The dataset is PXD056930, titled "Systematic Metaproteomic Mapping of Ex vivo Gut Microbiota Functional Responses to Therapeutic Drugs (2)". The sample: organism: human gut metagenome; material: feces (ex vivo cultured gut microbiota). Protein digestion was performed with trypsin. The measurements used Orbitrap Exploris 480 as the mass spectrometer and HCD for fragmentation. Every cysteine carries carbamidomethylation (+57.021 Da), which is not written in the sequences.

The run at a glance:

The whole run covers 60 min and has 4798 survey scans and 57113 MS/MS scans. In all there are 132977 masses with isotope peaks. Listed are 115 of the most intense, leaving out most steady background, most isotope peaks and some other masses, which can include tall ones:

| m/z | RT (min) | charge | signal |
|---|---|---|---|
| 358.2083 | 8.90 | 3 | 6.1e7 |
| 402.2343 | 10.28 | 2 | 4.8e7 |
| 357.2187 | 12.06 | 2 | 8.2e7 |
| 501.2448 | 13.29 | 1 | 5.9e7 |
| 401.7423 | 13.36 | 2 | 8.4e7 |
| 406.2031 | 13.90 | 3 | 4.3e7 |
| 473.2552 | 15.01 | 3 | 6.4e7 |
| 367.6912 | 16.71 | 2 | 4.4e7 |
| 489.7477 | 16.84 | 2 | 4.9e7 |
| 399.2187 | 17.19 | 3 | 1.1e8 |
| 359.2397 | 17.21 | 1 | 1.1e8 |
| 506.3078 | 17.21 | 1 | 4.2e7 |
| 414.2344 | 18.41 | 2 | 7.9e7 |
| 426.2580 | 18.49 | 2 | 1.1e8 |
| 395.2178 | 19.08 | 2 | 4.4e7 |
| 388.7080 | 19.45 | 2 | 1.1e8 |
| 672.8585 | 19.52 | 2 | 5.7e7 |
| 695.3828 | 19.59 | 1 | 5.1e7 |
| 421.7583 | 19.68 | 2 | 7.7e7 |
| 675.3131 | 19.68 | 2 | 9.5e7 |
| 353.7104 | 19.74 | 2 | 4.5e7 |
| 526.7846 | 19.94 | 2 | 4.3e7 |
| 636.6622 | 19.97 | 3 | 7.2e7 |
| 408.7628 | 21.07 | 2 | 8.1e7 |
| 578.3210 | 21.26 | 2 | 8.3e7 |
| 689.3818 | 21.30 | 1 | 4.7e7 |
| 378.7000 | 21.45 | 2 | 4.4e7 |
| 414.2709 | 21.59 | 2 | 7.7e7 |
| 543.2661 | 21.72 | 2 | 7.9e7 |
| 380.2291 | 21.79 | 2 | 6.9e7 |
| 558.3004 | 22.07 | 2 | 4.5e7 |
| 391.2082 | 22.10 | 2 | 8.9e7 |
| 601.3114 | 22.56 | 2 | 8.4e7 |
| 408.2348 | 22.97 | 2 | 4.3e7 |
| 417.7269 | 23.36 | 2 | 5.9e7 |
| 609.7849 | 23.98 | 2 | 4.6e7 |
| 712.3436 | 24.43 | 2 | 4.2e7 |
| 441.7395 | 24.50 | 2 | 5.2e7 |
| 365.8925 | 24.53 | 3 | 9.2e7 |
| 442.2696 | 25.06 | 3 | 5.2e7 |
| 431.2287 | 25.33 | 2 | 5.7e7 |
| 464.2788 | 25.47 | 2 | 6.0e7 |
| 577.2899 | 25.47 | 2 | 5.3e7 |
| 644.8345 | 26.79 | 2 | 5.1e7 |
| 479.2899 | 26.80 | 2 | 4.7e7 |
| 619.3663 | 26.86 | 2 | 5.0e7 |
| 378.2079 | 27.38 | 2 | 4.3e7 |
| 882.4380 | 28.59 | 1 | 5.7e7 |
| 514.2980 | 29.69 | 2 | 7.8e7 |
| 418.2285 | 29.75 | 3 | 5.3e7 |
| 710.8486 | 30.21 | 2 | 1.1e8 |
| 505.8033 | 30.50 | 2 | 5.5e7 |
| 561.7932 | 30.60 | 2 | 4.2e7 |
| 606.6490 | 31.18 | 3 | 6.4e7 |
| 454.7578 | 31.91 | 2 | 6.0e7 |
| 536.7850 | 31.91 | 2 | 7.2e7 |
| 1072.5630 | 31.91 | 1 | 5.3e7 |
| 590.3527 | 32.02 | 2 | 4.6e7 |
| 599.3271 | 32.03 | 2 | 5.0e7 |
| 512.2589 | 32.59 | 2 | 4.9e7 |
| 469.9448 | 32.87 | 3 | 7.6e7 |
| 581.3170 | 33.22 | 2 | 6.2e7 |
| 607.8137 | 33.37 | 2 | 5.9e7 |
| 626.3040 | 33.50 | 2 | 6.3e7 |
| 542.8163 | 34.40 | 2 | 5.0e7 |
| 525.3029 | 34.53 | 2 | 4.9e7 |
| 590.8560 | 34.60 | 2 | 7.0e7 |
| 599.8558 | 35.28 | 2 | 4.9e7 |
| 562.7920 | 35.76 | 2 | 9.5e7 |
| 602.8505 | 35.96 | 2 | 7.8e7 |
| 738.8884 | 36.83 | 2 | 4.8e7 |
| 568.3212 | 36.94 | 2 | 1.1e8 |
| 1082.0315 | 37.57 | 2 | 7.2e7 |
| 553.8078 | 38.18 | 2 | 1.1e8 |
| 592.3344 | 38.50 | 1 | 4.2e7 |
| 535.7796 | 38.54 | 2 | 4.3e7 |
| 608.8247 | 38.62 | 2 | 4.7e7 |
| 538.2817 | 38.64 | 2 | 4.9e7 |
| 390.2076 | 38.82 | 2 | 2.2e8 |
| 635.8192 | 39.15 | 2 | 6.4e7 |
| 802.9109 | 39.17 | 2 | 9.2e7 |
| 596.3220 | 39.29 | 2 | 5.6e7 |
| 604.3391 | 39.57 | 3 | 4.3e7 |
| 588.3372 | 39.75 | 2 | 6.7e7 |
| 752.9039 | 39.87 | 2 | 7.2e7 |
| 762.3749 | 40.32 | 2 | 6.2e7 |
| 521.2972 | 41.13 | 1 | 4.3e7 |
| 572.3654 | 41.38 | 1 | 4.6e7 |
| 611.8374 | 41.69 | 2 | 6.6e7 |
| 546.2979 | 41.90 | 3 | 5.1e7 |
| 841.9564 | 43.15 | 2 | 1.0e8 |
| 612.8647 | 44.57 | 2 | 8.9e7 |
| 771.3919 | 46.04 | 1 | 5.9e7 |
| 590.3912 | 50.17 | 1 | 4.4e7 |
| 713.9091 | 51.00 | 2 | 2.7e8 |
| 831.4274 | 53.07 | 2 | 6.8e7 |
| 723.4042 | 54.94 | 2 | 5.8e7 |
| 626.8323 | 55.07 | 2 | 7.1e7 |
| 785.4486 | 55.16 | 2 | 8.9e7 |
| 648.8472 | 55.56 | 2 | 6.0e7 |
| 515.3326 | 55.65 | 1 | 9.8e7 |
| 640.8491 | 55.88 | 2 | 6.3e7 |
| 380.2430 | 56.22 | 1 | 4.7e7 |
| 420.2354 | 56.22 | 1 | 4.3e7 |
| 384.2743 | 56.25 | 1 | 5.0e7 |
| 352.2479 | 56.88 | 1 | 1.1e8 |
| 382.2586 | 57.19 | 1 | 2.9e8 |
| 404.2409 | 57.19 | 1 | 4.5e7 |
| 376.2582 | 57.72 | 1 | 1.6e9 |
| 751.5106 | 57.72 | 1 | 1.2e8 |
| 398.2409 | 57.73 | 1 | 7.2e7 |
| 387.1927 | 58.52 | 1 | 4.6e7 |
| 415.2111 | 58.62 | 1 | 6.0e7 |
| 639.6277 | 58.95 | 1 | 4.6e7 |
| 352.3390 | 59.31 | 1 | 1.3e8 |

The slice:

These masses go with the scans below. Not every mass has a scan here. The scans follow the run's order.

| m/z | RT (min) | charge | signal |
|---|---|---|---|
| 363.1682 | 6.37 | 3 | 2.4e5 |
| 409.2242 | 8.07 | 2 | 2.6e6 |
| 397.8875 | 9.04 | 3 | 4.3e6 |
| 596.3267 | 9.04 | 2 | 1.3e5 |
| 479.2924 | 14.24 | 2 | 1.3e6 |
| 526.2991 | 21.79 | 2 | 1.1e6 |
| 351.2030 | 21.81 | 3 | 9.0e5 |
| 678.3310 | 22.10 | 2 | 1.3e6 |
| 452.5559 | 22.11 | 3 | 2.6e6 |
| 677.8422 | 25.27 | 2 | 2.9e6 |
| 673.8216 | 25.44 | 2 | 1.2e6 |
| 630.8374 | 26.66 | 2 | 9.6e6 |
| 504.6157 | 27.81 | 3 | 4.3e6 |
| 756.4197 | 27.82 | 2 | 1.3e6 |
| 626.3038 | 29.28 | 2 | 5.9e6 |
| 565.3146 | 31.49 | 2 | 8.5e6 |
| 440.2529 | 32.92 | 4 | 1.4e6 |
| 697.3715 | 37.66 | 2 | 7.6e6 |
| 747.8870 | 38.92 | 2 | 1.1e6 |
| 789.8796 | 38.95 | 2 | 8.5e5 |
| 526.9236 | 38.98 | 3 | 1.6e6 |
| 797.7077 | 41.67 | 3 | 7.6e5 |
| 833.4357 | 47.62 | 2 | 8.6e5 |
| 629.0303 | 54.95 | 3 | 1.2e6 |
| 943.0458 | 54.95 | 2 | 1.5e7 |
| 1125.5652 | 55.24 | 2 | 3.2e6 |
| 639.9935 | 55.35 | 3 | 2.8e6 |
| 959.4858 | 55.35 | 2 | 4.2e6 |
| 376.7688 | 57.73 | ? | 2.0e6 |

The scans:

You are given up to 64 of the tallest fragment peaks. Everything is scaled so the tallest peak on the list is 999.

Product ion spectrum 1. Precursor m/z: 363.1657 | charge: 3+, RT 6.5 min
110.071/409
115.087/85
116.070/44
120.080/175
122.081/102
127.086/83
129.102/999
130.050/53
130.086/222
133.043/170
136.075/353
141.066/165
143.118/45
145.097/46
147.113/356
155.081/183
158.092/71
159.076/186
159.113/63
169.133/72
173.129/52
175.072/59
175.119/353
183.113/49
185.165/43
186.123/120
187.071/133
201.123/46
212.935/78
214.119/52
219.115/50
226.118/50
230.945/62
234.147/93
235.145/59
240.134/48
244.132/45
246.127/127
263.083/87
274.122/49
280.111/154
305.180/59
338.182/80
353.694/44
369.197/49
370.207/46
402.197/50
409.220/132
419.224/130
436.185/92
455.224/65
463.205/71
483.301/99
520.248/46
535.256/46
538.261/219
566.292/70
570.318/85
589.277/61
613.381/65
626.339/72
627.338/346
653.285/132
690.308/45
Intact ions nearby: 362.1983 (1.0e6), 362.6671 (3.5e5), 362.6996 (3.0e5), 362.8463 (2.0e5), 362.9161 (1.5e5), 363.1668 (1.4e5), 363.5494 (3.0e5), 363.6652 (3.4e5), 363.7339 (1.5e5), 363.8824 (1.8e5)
First choice: unknown

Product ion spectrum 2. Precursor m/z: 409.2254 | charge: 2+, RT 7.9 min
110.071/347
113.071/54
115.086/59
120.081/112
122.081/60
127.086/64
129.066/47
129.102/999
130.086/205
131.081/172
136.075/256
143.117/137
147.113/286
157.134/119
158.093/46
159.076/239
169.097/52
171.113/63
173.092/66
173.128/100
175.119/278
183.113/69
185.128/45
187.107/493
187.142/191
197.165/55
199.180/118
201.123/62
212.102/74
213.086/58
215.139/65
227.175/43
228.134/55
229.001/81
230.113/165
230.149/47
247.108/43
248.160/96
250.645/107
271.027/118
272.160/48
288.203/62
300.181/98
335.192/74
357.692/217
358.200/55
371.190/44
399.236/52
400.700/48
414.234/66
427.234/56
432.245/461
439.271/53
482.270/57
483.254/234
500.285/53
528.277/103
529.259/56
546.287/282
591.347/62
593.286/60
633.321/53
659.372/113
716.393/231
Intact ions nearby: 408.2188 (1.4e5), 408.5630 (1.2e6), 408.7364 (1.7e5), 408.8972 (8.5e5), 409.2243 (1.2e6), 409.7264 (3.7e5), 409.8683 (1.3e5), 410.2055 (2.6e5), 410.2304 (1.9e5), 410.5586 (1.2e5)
First choice: TGINPSTK (firm)
Fragment assignments: 147.113 y1, 248.160 y2, 335.192 y3, 432.245 y4, 546.287 y5, 659.372 y6, 716.393 y7, 159.076 b2, 272.160 b3, 483.254 b5, 129.102 y1-H2O, 130.086 y1-NH3, 230.149 y2-H2O, 414.234 y4-H2O, 528.277 y5-H2O, 529.259 y5-NH3, 131.081 a2

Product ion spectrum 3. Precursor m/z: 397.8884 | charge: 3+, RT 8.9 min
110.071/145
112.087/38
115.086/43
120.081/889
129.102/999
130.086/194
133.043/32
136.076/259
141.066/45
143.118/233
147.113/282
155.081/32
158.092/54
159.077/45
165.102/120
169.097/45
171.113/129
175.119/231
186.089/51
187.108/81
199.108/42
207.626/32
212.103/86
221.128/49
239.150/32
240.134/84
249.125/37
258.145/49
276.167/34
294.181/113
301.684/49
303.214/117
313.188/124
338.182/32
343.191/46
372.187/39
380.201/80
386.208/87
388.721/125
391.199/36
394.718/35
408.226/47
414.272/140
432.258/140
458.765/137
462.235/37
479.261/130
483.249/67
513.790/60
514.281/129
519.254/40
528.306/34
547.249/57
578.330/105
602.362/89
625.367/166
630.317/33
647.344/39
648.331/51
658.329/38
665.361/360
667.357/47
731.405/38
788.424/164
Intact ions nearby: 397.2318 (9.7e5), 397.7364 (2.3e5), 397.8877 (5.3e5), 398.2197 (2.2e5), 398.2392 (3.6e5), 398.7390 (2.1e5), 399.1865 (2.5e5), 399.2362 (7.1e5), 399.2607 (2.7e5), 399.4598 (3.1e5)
First choice: FQKGEGLEKR (good)
Fragment assignments: 175.119 y1, 303.214 y2, 432.258 y3, 602.362 y5, 301.684 y5(2+), 731.405 y6, 788.424 y7, 394.718 y7(2+), 458.765 y8(2+), 158.092 y1-NH3, 207.626 y3-H2O(2+), 513.790 y9-H2O(2+), 514.281 y9-NH3(2+), 372.187 b7-NH3(2+), 112.087 R-NH3 immonium, 120.081 F immonium

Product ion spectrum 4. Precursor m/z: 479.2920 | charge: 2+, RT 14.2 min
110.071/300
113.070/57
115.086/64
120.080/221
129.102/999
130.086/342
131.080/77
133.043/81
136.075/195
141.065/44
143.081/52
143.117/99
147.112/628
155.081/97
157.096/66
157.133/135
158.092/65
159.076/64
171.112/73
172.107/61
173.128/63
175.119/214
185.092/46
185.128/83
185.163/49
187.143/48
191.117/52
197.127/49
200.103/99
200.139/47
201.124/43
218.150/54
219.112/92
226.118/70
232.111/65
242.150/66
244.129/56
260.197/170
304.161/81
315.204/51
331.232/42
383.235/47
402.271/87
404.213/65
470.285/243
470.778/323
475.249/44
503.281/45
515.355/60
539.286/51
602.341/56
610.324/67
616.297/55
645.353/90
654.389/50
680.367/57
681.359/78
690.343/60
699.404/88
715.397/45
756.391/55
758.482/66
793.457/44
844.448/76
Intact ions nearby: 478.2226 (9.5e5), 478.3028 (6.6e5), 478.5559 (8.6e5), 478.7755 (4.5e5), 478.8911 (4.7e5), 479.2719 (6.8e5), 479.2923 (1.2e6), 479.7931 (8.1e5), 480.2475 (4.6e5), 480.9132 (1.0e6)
First choice: QADKIAALK (firm)
Fragment assignments: 147.112 y1, 260.197 y2, 331.232 y3, 402.271 y4, 515.355 y5, 758.482 y7, 200.103 b2, 129.102 y1-H2O, 130.086 y1-NH3, 539.286 b5-NH3, 610.324 b6-NH3, 680.367 b7-H2O, 681.359 b7-NH3, 793.457 b8-H2O, 172.107 a2, 470.285 precursor-H2O(2+), 470.778 precursor-NH3(2+)

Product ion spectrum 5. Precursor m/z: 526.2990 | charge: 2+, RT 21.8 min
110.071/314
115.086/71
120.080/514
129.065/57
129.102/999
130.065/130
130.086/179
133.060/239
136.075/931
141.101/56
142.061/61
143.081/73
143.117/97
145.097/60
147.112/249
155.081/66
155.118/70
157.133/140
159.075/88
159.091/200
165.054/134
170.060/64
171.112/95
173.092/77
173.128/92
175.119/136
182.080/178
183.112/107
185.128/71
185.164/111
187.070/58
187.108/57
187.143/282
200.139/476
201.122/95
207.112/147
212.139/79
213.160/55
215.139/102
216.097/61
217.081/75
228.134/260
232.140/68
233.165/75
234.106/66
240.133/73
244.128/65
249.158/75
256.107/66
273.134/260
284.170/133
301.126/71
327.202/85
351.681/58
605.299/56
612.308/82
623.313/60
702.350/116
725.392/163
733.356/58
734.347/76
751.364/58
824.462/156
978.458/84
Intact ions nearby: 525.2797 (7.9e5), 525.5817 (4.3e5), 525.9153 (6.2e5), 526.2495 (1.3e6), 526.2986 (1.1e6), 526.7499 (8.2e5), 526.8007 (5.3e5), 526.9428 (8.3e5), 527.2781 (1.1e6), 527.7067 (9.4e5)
First choice: NLVLNVDHK (firm)
Fragment assignments: 147.112 y1, 284.170 y2, 612.308 y5, 725.392 y6, 824.462 y7, 228.134 b2, 327.202 b3, 129.102 y1-H2O, 130.086 y1-NH3, 200.139 a2, 110.071 H immonium

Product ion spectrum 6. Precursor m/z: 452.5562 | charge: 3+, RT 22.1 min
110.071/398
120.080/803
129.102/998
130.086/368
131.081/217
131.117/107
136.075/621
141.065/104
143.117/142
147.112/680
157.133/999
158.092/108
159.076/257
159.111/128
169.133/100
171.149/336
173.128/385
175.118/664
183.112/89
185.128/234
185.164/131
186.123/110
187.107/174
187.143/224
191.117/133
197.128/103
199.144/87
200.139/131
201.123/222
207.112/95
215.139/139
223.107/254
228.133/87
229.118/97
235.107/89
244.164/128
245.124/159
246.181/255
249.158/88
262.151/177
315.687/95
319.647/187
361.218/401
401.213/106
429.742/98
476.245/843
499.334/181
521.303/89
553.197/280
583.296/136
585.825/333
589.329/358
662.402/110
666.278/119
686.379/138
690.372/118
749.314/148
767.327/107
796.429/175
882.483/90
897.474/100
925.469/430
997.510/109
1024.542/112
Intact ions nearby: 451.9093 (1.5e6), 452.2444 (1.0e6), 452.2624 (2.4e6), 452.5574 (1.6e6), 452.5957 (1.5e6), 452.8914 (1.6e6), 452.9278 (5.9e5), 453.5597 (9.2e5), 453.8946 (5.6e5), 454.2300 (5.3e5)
First choice: GENHDITLDVSR (firm)
Fragment assignments: 175.118 y1, 262.151 y2, 361.218 y3, 476.245 y4, 589.329 y5, 690.372 y6, 553.197 b5, 666.278 b6, 767.327 b7, 158.092 y1-NH3, 245.124 y2-NH3, 749.314 b7-H2O, 159.076 a2, 110.071 H immonium

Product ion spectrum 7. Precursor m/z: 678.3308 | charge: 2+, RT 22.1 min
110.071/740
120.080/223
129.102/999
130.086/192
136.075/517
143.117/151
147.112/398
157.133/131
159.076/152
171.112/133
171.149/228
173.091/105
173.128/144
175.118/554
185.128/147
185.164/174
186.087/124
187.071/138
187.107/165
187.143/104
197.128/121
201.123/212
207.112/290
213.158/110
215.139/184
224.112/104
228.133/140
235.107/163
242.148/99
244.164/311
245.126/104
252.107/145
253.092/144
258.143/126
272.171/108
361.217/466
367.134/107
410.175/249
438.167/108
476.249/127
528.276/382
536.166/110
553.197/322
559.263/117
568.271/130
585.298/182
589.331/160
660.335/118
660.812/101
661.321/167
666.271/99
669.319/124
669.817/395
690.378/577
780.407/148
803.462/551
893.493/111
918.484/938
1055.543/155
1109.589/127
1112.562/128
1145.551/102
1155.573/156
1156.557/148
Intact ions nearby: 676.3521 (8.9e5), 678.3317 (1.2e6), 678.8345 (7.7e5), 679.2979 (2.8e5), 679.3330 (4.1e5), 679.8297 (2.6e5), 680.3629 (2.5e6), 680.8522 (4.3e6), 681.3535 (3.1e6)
Same neutral mass as scan 6, at another charge and at about the same time. Recurring here: that scan's b5, y1, y3, y4, y5 and y6.
First choice: GENHDITLDVSR (firm)
Fragment assignments: 175.118 y1, 361.217 y3, 476.249 y4, 589.331 y5, 690.378 y6, 803.462 y7, 918.484 y8, 1055.543 y9, 528.276 y9(2+), 585.298 y10(2+), 187.071 b2, 438.167 b4, 553.197 b5, 245.126 y2-NH3, 536.166 b5-NH3, 159.076 a2, 410.175 a4, 669.319 precursor-H2O(2+), 669.817 precursor-NH3(2+), 187.107 int. VS, 187.143 int. IT-CO, 197.128 int. IT-H2O, 215.139 int. IT, 224.112 int. NH-CO, 252.107 int. NH, 253.092 int. HD, 367.134 int. NHD, 110.071 H immonium

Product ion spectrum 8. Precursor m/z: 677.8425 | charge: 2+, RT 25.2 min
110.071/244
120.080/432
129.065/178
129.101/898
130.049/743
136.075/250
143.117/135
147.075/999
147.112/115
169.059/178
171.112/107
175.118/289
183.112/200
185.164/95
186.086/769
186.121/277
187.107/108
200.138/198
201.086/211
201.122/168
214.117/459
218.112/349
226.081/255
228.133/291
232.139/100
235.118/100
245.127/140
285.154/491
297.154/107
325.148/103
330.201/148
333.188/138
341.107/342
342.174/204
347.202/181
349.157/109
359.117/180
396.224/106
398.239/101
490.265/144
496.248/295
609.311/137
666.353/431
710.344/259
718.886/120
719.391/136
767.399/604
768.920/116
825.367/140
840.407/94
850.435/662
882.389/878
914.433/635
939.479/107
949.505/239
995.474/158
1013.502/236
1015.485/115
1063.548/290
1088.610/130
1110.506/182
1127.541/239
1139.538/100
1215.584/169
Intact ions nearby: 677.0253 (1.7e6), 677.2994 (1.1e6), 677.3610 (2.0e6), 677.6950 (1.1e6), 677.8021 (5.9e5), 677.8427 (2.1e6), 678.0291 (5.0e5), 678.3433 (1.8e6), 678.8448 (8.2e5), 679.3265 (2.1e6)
First choice: GAVNVM(+15.99)TGIYTGR (firm)
Fragment assignments: 175.118 y1, 232.139 y2, 333.188 y3, 496.248 y4, 666.353 y6, 767.399 y7, 914.433 y8, 1013.502 y9, 1127.541 y10, 129.065 b2, 228.133 b3, 342.174 b4, 850.435 y8-CH4SO, 949.505 y9-CH4SO, 1063.548 y10-CH4SO, 325.148 b4-NH3, 200.138 a3, 285.154 int. AVN, 136.075 Y immonium

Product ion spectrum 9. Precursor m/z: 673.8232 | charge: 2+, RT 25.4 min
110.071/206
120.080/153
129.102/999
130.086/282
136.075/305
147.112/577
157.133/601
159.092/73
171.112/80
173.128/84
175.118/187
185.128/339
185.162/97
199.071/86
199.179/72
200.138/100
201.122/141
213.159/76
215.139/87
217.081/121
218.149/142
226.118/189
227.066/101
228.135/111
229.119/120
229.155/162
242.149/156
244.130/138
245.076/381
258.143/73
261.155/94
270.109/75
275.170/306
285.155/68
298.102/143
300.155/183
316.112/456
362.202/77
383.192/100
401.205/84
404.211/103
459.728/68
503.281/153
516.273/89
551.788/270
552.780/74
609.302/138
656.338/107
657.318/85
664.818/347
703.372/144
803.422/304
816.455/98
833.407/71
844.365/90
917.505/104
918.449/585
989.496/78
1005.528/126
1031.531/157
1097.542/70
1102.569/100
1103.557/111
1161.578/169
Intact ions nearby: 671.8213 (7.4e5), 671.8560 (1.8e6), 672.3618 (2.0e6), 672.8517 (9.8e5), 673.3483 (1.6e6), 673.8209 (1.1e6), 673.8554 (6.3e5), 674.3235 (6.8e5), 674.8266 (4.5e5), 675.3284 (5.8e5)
First choice: EDALDKGDVEGAK (firm)
Fragment assignments: 147.112 y1, 218.149 y2, 275.170 y3, 404.211 y4, 503.281 y5, 803.422 y8, 918.449 y9, 459.728 y9(2+), 1031.531 y10, 516.273 y10(2+), 1102.569 y11, 551.788 y11(2+), 609.302 y12(2+), 245.076 b2, 316.112 b3, 844.365 b8, 129.102 y1-H2O, 130.086 y1-NH3, 200.138 y2-H2O, 201.122 y2-NH3, 258.143 y3-NH3, 657.318 y7-H2O, 227.066 b2-H2O, 298.102 b3-H2O, 217.081 a2, 664.818 precursor-H2O(2+), 157.133 int. AL-CO, 185.128 int. AL, 229.119 int. LD, 244.130 int. DK, 300.155 int. DAL

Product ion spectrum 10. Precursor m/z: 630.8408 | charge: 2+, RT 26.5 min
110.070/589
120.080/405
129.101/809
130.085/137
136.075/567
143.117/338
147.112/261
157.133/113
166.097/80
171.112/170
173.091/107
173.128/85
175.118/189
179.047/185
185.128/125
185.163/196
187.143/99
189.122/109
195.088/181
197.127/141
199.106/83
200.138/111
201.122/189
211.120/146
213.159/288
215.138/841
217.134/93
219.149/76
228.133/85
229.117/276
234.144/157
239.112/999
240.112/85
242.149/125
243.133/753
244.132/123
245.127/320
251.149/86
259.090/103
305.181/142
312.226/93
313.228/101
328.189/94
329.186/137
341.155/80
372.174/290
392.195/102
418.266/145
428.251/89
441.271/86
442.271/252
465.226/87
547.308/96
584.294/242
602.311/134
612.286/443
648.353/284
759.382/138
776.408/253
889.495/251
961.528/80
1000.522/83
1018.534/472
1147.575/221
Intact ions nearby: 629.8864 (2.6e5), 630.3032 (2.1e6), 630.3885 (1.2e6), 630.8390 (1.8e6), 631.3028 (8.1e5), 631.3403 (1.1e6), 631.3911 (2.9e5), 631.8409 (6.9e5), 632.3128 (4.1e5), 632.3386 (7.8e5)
First choice: IEELQTELASK (firm)
Fragment assignments: 147.112 y1, 234.144 y2, 305.181 y3, 418.266 y4, 547.308 y5, 648.353 y6, 776.408 y7, 889.495 y8, 1018.534 y9, 1147.575 y10, 243.133 b2, 372.174 b3, 129.101 y1-H2O, 130.085 y1-NH3, 759.382 y7-NH3, 1000.522 y9-H2O, 215.138 a2

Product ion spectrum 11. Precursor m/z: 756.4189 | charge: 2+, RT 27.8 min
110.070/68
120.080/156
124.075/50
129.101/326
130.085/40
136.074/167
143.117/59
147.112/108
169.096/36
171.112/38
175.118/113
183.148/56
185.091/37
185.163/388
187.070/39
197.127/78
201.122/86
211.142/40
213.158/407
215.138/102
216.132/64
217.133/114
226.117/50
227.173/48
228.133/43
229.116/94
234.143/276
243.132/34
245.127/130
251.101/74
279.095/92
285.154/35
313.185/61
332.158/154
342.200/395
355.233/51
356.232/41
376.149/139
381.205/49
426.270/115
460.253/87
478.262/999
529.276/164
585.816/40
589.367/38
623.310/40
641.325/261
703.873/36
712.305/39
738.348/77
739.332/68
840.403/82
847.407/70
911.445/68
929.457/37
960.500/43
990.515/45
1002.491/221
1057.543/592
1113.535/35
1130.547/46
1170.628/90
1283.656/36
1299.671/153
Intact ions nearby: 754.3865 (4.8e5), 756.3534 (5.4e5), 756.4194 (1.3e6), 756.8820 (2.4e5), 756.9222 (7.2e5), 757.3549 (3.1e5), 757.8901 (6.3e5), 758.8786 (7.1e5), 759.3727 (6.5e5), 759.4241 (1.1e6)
First choice: IVELPLNEEEKAK (firm)
Fragment assignments: 147.112 y1, 847.407 y7, 960.500 y8, 1057.543 y9, 529.276 y9(2+), 1170.628 y10, 585.816 y10(2+), 1299.671 y11, 213.158 b2, 342.200 b3, 129.101 y1-H2O, 130.085 y1-NH3, 201.122 y2-NH3, 185.163 a2, 712.305 int. PLNEEE

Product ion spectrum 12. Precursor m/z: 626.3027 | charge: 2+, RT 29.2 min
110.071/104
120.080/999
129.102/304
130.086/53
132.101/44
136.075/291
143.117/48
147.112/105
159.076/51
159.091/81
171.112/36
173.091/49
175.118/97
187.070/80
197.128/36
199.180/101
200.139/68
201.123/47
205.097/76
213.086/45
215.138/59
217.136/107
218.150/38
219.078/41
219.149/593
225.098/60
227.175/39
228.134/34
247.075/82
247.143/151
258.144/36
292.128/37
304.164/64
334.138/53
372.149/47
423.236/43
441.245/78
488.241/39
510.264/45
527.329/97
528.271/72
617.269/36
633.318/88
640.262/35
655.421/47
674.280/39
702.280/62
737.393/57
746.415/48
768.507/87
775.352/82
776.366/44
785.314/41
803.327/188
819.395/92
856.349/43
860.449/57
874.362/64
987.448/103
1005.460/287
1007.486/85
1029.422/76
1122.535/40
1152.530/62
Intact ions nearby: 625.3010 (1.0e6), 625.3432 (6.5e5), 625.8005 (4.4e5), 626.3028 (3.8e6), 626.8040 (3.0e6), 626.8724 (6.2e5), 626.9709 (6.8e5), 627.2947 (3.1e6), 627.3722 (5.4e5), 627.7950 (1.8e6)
First choice: VFGEYQSHTAL (firm)
Fragment assignments: 132.101 y1, 441.245 y4, 528.271 y5, 819.395 y7, 1005.460 y9, 1152.530 y10, 247.143 b2, 304.164 b3, 423.236 y4-H2O, 510.264 y5-H2O, 987.448 y9-H2O, 219.149 a2, 159.076 int. GE-CO, 173.091 int. TA, 187.070 int. GE, 205.097 int. FG, 225.098 int. SH, 292.128 int. YQ, 334.138 int. FGE, 110.071 H immonium, 120.080 F immonium, 136.075 Y immonium

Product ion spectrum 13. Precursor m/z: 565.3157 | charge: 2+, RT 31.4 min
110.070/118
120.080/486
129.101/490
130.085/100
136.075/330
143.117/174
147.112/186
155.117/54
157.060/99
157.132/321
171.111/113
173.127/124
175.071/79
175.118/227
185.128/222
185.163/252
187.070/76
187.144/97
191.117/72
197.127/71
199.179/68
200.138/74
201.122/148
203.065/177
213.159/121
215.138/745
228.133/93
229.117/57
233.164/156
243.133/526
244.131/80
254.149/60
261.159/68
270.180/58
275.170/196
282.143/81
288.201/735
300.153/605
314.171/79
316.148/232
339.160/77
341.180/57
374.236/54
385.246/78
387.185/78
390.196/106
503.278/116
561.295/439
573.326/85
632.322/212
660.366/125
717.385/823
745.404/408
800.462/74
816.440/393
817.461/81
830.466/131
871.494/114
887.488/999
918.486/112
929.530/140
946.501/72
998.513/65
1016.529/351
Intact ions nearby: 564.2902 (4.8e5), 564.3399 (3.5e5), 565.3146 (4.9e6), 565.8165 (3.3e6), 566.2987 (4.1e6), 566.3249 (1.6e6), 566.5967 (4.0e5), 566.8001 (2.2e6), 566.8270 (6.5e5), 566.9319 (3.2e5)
First choice: IEGLGVSADLR (firm)
Fragment assignments: 175.118 y1, 288.201 y2, 561.295 y5, 660.366 y6, 717.385 y7, 830.466 y8, 887.488 y9, 1016.529 y10, 243.133 b2, 300.153 b3, 998.513 y10-H2O, 282.143 b3-H2O, 215.138 a2, 143.117 int. GL-CO, 171.111 int. GL, 187.070 int. EG, 201.122 int. DL-CO, 228.133 int. GLG, 229.117 int. DL, 270.180 int. LGV, 387.185 int. SADL

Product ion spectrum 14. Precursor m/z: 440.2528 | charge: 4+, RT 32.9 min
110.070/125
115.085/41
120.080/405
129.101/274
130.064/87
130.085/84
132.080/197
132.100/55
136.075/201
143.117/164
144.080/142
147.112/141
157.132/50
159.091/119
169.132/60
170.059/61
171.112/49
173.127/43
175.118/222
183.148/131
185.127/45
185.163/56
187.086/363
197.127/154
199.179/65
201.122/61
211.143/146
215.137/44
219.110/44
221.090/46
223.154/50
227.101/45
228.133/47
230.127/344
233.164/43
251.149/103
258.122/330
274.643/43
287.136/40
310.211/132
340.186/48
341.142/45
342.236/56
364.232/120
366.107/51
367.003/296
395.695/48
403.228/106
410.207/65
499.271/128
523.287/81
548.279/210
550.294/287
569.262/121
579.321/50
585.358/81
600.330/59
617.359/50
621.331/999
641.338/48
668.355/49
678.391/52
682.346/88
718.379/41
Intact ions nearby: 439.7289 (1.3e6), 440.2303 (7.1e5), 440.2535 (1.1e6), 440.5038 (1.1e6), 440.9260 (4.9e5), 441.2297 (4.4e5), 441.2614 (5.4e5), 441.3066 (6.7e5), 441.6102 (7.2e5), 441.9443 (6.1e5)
First choice: LLHIPERADIPENIK (tentative); LLHLPERADIPENIK (speculative)
Leucine and isoleucine cannot be told apart here.
Fragment assignments for the first candidate: 147.112 y1, 600.330 y5, 641.338 y11(2+), 364.232 b3, 523.287 b9(2+), 129.101 y1-H2O, 130.085 y1-NH3, 199.179 a2, 110.070 H immonium

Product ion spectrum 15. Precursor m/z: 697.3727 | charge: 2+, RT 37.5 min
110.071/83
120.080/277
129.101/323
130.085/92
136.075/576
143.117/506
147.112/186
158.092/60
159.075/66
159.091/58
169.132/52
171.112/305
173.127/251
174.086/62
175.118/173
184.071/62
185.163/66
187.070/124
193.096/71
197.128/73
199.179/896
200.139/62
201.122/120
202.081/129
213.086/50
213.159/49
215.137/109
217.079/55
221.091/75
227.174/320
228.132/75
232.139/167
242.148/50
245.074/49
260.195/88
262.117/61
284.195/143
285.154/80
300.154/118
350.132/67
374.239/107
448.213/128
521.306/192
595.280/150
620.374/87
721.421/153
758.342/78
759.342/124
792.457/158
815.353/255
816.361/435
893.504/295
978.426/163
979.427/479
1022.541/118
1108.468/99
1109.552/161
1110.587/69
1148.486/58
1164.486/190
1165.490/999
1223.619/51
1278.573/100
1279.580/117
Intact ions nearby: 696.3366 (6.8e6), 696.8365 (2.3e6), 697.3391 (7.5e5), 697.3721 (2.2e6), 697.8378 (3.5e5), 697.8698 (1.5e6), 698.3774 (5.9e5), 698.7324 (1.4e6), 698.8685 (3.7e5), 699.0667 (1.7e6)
First choice: GLNSETATVFNLK (firm)
Fragment assignments: 147.112 y1, 260.195 y2, 374.239 y3, 521.306 y4, 620.374 y5, 721.421 y6, 792.457 y7, 893.504 y8, 1022.541 y9, 1223.619 y11, 171.112 b2, 285.154 b3, 129.101 y1-H2O, 130.085 y1-NH3, 143.117 a2, 120.080 F immonium

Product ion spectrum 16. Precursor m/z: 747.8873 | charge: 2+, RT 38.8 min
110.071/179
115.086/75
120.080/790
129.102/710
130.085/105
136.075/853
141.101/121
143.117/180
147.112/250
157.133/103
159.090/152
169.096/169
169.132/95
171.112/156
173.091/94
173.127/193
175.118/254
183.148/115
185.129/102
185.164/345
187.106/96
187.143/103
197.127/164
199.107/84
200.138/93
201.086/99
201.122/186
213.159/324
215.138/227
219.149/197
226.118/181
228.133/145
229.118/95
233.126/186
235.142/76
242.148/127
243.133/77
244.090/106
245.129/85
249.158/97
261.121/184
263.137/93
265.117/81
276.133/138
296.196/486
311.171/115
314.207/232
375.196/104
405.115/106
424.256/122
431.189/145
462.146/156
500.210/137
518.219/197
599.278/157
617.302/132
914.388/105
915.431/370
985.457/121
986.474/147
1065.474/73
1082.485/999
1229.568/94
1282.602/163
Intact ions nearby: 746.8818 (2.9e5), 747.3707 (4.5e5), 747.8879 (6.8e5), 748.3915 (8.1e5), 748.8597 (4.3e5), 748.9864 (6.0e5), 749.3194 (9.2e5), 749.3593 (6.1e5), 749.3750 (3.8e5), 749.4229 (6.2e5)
First choice: VITVPAYFDDAQR (firm)
Fragment assignments: 175.118 y1, 914.388 y7, 1082.485 y9, 1282.602 y11, 213.159 b2, 314.207 b3, 296.196 b3-H2O, 185.164 a2, 120.080 F immonium, 136.075 Y immonium

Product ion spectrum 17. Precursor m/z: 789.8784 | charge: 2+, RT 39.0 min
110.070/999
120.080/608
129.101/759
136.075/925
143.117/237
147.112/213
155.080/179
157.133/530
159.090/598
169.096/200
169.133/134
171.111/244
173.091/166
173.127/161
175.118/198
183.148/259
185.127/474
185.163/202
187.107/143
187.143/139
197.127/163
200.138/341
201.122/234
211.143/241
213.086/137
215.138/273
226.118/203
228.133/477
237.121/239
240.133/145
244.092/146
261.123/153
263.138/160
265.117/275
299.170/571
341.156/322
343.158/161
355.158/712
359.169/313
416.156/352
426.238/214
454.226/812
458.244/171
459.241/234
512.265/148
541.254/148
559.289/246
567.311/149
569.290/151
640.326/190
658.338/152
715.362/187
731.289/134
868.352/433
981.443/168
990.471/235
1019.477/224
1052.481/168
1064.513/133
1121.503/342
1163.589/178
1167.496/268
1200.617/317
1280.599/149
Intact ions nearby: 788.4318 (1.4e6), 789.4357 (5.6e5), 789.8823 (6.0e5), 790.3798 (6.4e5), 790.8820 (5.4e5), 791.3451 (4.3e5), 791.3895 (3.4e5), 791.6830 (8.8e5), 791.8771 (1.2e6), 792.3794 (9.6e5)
First choice: ALNLDAIHDTVHEM (firm)
Fragment assignments: 416.156 y3, 731.289 y6, 868.352 y7, 981.443 y8, 1052.481 y9, 1167.496 y10, 1280.599 y11, 185.127 b2, 299.170 b3, 1064.513 b10, 1163.589 b11, 715.362 b13(2+), 157.133 a2, 343.158 int. NLD, 110.070 H immonium

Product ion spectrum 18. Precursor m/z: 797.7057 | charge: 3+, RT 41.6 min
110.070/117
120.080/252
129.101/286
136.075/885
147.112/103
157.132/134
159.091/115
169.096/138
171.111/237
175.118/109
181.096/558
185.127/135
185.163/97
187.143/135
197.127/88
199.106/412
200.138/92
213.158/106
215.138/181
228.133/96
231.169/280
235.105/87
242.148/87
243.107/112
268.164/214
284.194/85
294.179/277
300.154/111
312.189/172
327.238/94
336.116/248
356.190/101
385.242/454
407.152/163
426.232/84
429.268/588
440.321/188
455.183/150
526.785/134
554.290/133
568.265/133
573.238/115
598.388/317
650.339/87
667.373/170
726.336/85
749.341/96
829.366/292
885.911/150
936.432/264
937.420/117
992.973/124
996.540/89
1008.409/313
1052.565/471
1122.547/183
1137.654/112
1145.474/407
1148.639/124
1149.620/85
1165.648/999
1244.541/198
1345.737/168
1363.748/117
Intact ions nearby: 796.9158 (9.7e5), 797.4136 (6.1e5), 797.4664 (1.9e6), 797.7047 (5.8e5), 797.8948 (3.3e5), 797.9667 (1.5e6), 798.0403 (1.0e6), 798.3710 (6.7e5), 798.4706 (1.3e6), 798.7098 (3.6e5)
First choice: GDYALTIGENIVHGSDSEESAAR (good)
Fragment assignments: 175.118 y1, 749.341 y7, 1008.409 y10, 1145.474 y11, 573.238 y11(2+), 1244.541 y12, 829.366 y16(2+), 885.911 y17(2+), 936.432 y18(2+), 992.973 y19(2+), 336.116 b3, 407.152 b4, 300.154 int. IGE, 385.242 int. LTIG, 110.070 H immonium, 136.075 Y immonium

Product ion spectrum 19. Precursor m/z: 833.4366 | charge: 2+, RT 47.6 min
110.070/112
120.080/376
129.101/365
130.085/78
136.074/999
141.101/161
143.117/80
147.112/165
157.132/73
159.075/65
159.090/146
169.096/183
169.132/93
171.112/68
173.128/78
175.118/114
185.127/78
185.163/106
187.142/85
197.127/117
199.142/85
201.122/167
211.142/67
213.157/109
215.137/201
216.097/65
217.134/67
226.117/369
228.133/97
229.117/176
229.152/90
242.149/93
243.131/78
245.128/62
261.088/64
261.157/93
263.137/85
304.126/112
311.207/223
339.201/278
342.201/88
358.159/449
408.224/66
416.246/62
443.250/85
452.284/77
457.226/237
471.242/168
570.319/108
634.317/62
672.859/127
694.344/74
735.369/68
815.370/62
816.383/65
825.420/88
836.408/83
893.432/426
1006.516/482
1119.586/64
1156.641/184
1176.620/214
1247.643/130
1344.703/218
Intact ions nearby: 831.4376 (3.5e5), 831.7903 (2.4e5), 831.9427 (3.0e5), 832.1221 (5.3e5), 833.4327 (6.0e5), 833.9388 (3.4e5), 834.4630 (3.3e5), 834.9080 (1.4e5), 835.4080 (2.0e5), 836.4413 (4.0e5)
First choice: ASYPAGIIGTTMENLK (good)
Fragment assignments: 147.112 y1, 634.317 y5, 735.369 y6, 836.408 y7, 893.432 y8, 1006.516 y9, 1176.620 y11, 1247.643 y12, 1344.703 y13, 672.859 y13(2+), 159.075 b2, 129.101 y1-H2O, 130.085 y1-NH3, 304.126 b3-H2O, 226.117 int. PAG, 242.149 int. AGI, 339.201 int. PAGI, 452.284 int. PAGII, 136.074 Y immonium

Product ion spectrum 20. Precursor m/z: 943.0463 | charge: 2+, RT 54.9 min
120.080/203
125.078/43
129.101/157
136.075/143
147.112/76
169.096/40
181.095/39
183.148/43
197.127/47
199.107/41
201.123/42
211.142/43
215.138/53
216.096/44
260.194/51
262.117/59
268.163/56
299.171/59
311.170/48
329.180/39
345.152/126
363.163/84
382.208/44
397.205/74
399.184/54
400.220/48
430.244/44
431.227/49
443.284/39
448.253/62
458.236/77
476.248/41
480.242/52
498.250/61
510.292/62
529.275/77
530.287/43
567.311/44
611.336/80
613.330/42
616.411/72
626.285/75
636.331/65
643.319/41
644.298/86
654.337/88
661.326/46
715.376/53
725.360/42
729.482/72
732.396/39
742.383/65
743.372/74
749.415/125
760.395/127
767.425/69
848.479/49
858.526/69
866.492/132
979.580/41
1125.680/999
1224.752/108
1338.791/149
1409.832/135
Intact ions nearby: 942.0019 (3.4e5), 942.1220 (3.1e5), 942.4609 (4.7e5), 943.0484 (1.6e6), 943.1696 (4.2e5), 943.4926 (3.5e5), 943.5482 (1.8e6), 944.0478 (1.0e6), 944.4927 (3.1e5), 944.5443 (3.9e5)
First choice: FGGTLANVPAVELGSIVIK (firm)
Fragment assignments: 147.112 y1, 260.194 y2, 729.482 y7, 858.526 y8, 1125.680 y11, 1224.752 y12, 1338.791 y13, 1409.832 y14, 262.117 b3, 363.163 b4, 476.248 b5, 661.326 b7, 760.395 b8, 129.101 y1-H2O, 345.152 b4-H2O, 458.236 b5-H2O, 529.275 b6-H2O, 643.319 b7-H2O, 644.298 b7-NH3, 742.383 b8-H2O, 743.372 b8-NH3, 448.253 a5, 732.396 a8, 169.096 int. PA, 197.127 int. VP, 201.123 int. SI, 215.138 int. TL, 216.096 int. GGT, 268.163 int. VPA, 299.171 int. LAN, 311.170 int. NVP, 329.180 int. GGTL, 382.208 int. ANVP, 397.205 int. PAVE, 510.292 int. PAVEL, 567.311 int. PAVELG, 120.080 F immonium

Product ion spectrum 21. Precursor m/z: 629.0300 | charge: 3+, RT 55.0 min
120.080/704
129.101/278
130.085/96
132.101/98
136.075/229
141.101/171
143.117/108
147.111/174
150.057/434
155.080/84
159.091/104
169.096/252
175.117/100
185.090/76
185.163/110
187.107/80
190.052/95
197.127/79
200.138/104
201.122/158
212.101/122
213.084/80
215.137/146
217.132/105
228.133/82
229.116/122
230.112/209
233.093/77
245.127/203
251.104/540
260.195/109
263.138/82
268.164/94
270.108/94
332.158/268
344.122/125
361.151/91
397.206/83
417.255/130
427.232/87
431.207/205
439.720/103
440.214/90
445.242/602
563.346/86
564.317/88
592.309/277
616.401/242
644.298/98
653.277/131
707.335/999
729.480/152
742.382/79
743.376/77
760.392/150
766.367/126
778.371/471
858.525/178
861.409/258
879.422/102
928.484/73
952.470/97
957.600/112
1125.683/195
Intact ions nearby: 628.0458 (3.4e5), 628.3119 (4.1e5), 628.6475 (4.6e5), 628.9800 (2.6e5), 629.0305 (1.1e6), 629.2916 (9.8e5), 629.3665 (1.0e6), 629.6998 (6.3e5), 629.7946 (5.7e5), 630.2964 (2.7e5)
Same neutral mass as scan 20, in a different charge state and at about the same time. Shared peaks include scan 20's b8, y1, y2, y7, y8 and y11.
First choice: FGGTLANVPAVELGSIVIK (good)
Fragment assignments: 147.111 y1, 260.195 y2, 616.401 y6, 729.480 y7, 858.525 y8, 957.600 y9, 1125.683 y11, 563.346 y11(2+), 760.392 b8, 928.484 b10, 129.101 y1-H2O, 130.085 y1-NH3, 644.298 b7-NH3, 742.382 b8-H2O, 743.376 b8-NH3, 268.164 int. VPA, 397.206 int. PAVE, 120.080 F immonium

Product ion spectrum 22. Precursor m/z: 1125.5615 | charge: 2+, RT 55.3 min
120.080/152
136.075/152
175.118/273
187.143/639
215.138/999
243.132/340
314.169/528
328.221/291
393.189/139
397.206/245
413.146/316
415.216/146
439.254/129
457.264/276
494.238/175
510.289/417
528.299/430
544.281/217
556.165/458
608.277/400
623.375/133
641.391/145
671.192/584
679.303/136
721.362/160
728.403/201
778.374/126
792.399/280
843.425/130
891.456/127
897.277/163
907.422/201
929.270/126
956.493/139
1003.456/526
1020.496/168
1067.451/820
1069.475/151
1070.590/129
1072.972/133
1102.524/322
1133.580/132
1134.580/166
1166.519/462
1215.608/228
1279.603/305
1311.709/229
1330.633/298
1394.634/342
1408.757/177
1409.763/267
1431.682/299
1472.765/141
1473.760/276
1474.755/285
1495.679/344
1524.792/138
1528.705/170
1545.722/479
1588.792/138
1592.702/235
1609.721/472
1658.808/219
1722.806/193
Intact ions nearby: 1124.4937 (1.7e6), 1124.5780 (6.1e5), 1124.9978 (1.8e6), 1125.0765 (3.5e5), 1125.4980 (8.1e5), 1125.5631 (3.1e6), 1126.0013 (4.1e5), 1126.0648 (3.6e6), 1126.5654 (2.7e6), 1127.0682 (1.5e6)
First choice: TILEALNTDLVCDAINTAM(+15.99)R (fair); TLLEALNTDLVCDAINTAM(+15.99)R (speculative)
Leucine and isoleucine cannot be told apart here.
Fragment assignments for the first candidate: 175.118 y1, 393.189 y3, 494.238 y4, 608.277 y5, 721.362 y6, 792.399 y7, 907.422 y8, 1067.451 y9, 1166.519 y10, 1279.603 y11, 1394.634 y12, 1495.679 y13, 1609.721 y14, 1722.806 y15, 215.138 b2, 328.221 b3, 457.264 b4, 528.299 b5, 544.281 y5-CH4SO, 728.403 y7-CH4SO, 843.425 y8-CH4SO, 1003.456 y9-CH4SO, 1102.524 y10-CH4SO, 1215.608 y11-CH4SO, 1330.633 y12-CH4SO, 1431.682 y13-CH4SO, 1545.722 y14-CH4SO, 1592.702 y14-NH3, 1658.808 y15-CH4SO, 439.254 b4-H2O, 510.289 b5-H2O, 623.375 b6-H2O, 187.143 a2, 243.132 int. LE, 314.169 int. LEA

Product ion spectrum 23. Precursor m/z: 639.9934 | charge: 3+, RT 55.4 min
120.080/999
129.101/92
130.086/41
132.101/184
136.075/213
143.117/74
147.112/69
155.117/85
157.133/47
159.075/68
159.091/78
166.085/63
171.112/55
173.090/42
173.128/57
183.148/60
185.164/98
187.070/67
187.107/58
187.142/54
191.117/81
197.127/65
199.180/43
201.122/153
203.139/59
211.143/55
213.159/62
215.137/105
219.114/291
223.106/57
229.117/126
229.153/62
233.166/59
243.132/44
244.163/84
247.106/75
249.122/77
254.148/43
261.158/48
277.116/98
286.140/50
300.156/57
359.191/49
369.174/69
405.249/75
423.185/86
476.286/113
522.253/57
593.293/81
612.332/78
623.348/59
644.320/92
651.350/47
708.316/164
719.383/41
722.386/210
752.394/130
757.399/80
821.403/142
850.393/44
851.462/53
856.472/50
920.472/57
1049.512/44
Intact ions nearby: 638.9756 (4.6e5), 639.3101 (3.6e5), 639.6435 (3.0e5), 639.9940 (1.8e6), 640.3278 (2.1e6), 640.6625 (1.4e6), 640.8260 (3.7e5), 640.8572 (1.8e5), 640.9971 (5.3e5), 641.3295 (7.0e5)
First choice: M(+15.99)VPPPLAFEVLDAVM(+15.99)EK (firm)
Fragment assignments: 147.112 y1, 423.185 y3, 522.253 y4, 593.293 y5, 708.316 y6, 821.403 y7, 920.472 y8, 1049.512 y9, 651.350 b6, 722.386 b7, 129.101 y1-H2O, 130.086 y1-NH3, 359.191 y3-CH4SO, 644.320 y6-CH4SO, 757.399 y7-CH4SO, 856.472 y8-CH4SO, 219.114 a2, 286.140 int. DAV, 300.156 int. LDA, 405.249 int. PPPL, 476.286 int. PPPLA, 623.348 int. PPPLAF, 120.080 F immonium

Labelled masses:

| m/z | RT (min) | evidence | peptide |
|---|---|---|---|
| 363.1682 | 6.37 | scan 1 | unknown |
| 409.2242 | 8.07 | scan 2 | TGINPSTK |
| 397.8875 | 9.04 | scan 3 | FQKGEGLEKR |
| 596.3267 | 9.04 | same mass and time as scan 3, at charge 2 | FQKGEGLEKR |
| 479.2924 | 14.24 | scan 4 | QADKIAALK |
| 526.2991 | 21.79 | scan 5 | NLVLNVDHK |
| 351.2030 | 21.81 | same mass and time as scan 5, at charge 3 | NLVLNVDHK |
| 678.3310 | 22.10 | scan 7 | GENHDITLDVSR |
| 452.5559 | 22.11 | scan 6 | GENHDITLDVSR |
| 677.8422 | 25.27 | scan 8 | GAVNVM(+15.99)TGIYTGR |
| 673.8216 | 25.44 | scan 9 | EDALDKGDVEGAK |
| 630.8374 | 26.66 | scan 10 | IEELQTELASK |
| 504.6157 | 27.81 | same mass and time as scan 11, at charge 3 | IVELPLNEEEKAK |
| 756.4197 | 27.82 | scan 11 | IVELPLNEEEKAK |
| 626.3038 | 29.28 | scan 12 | VFGEYQSHTAL |
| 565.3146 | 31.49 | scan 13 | IEGLGVSADLR |
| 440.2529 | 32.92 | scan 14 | LLHIPERADIPENIK (I or L uncertain) |
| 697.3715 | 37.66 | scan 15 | GLNSETATVFNLK |
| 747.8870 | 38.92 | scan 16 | VITVPAYFDDAQR |
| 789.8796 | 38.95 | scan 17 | ALNLDAIHDTVHEM |
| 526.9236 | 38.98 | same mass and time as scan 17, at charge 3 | ALNLDAIHDTVHEM |
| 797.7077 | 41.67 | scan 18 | GDYALTIGENIVHGSDSEESAAR |
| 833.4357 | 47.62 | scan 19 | ASYPAGIIGTTMENLK |
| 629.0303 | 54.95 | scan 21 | FGGTLANVPAVELGSIVIK |
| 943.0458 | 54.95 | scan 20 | FGGTLANVPAVELGSIVIK |
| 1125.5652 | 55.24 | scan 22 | TILEALNTDLVCDAINTAM(+15.99)R (I or L uncertain) |
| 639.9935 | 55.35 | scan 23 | M(+15.99)VPPPLAFEVLDAVM(+15.99)EK |
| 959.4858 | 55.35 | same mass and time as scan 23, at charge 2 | M(+15.99)VPPPLAFEVLDAVM(+15.99)EK |
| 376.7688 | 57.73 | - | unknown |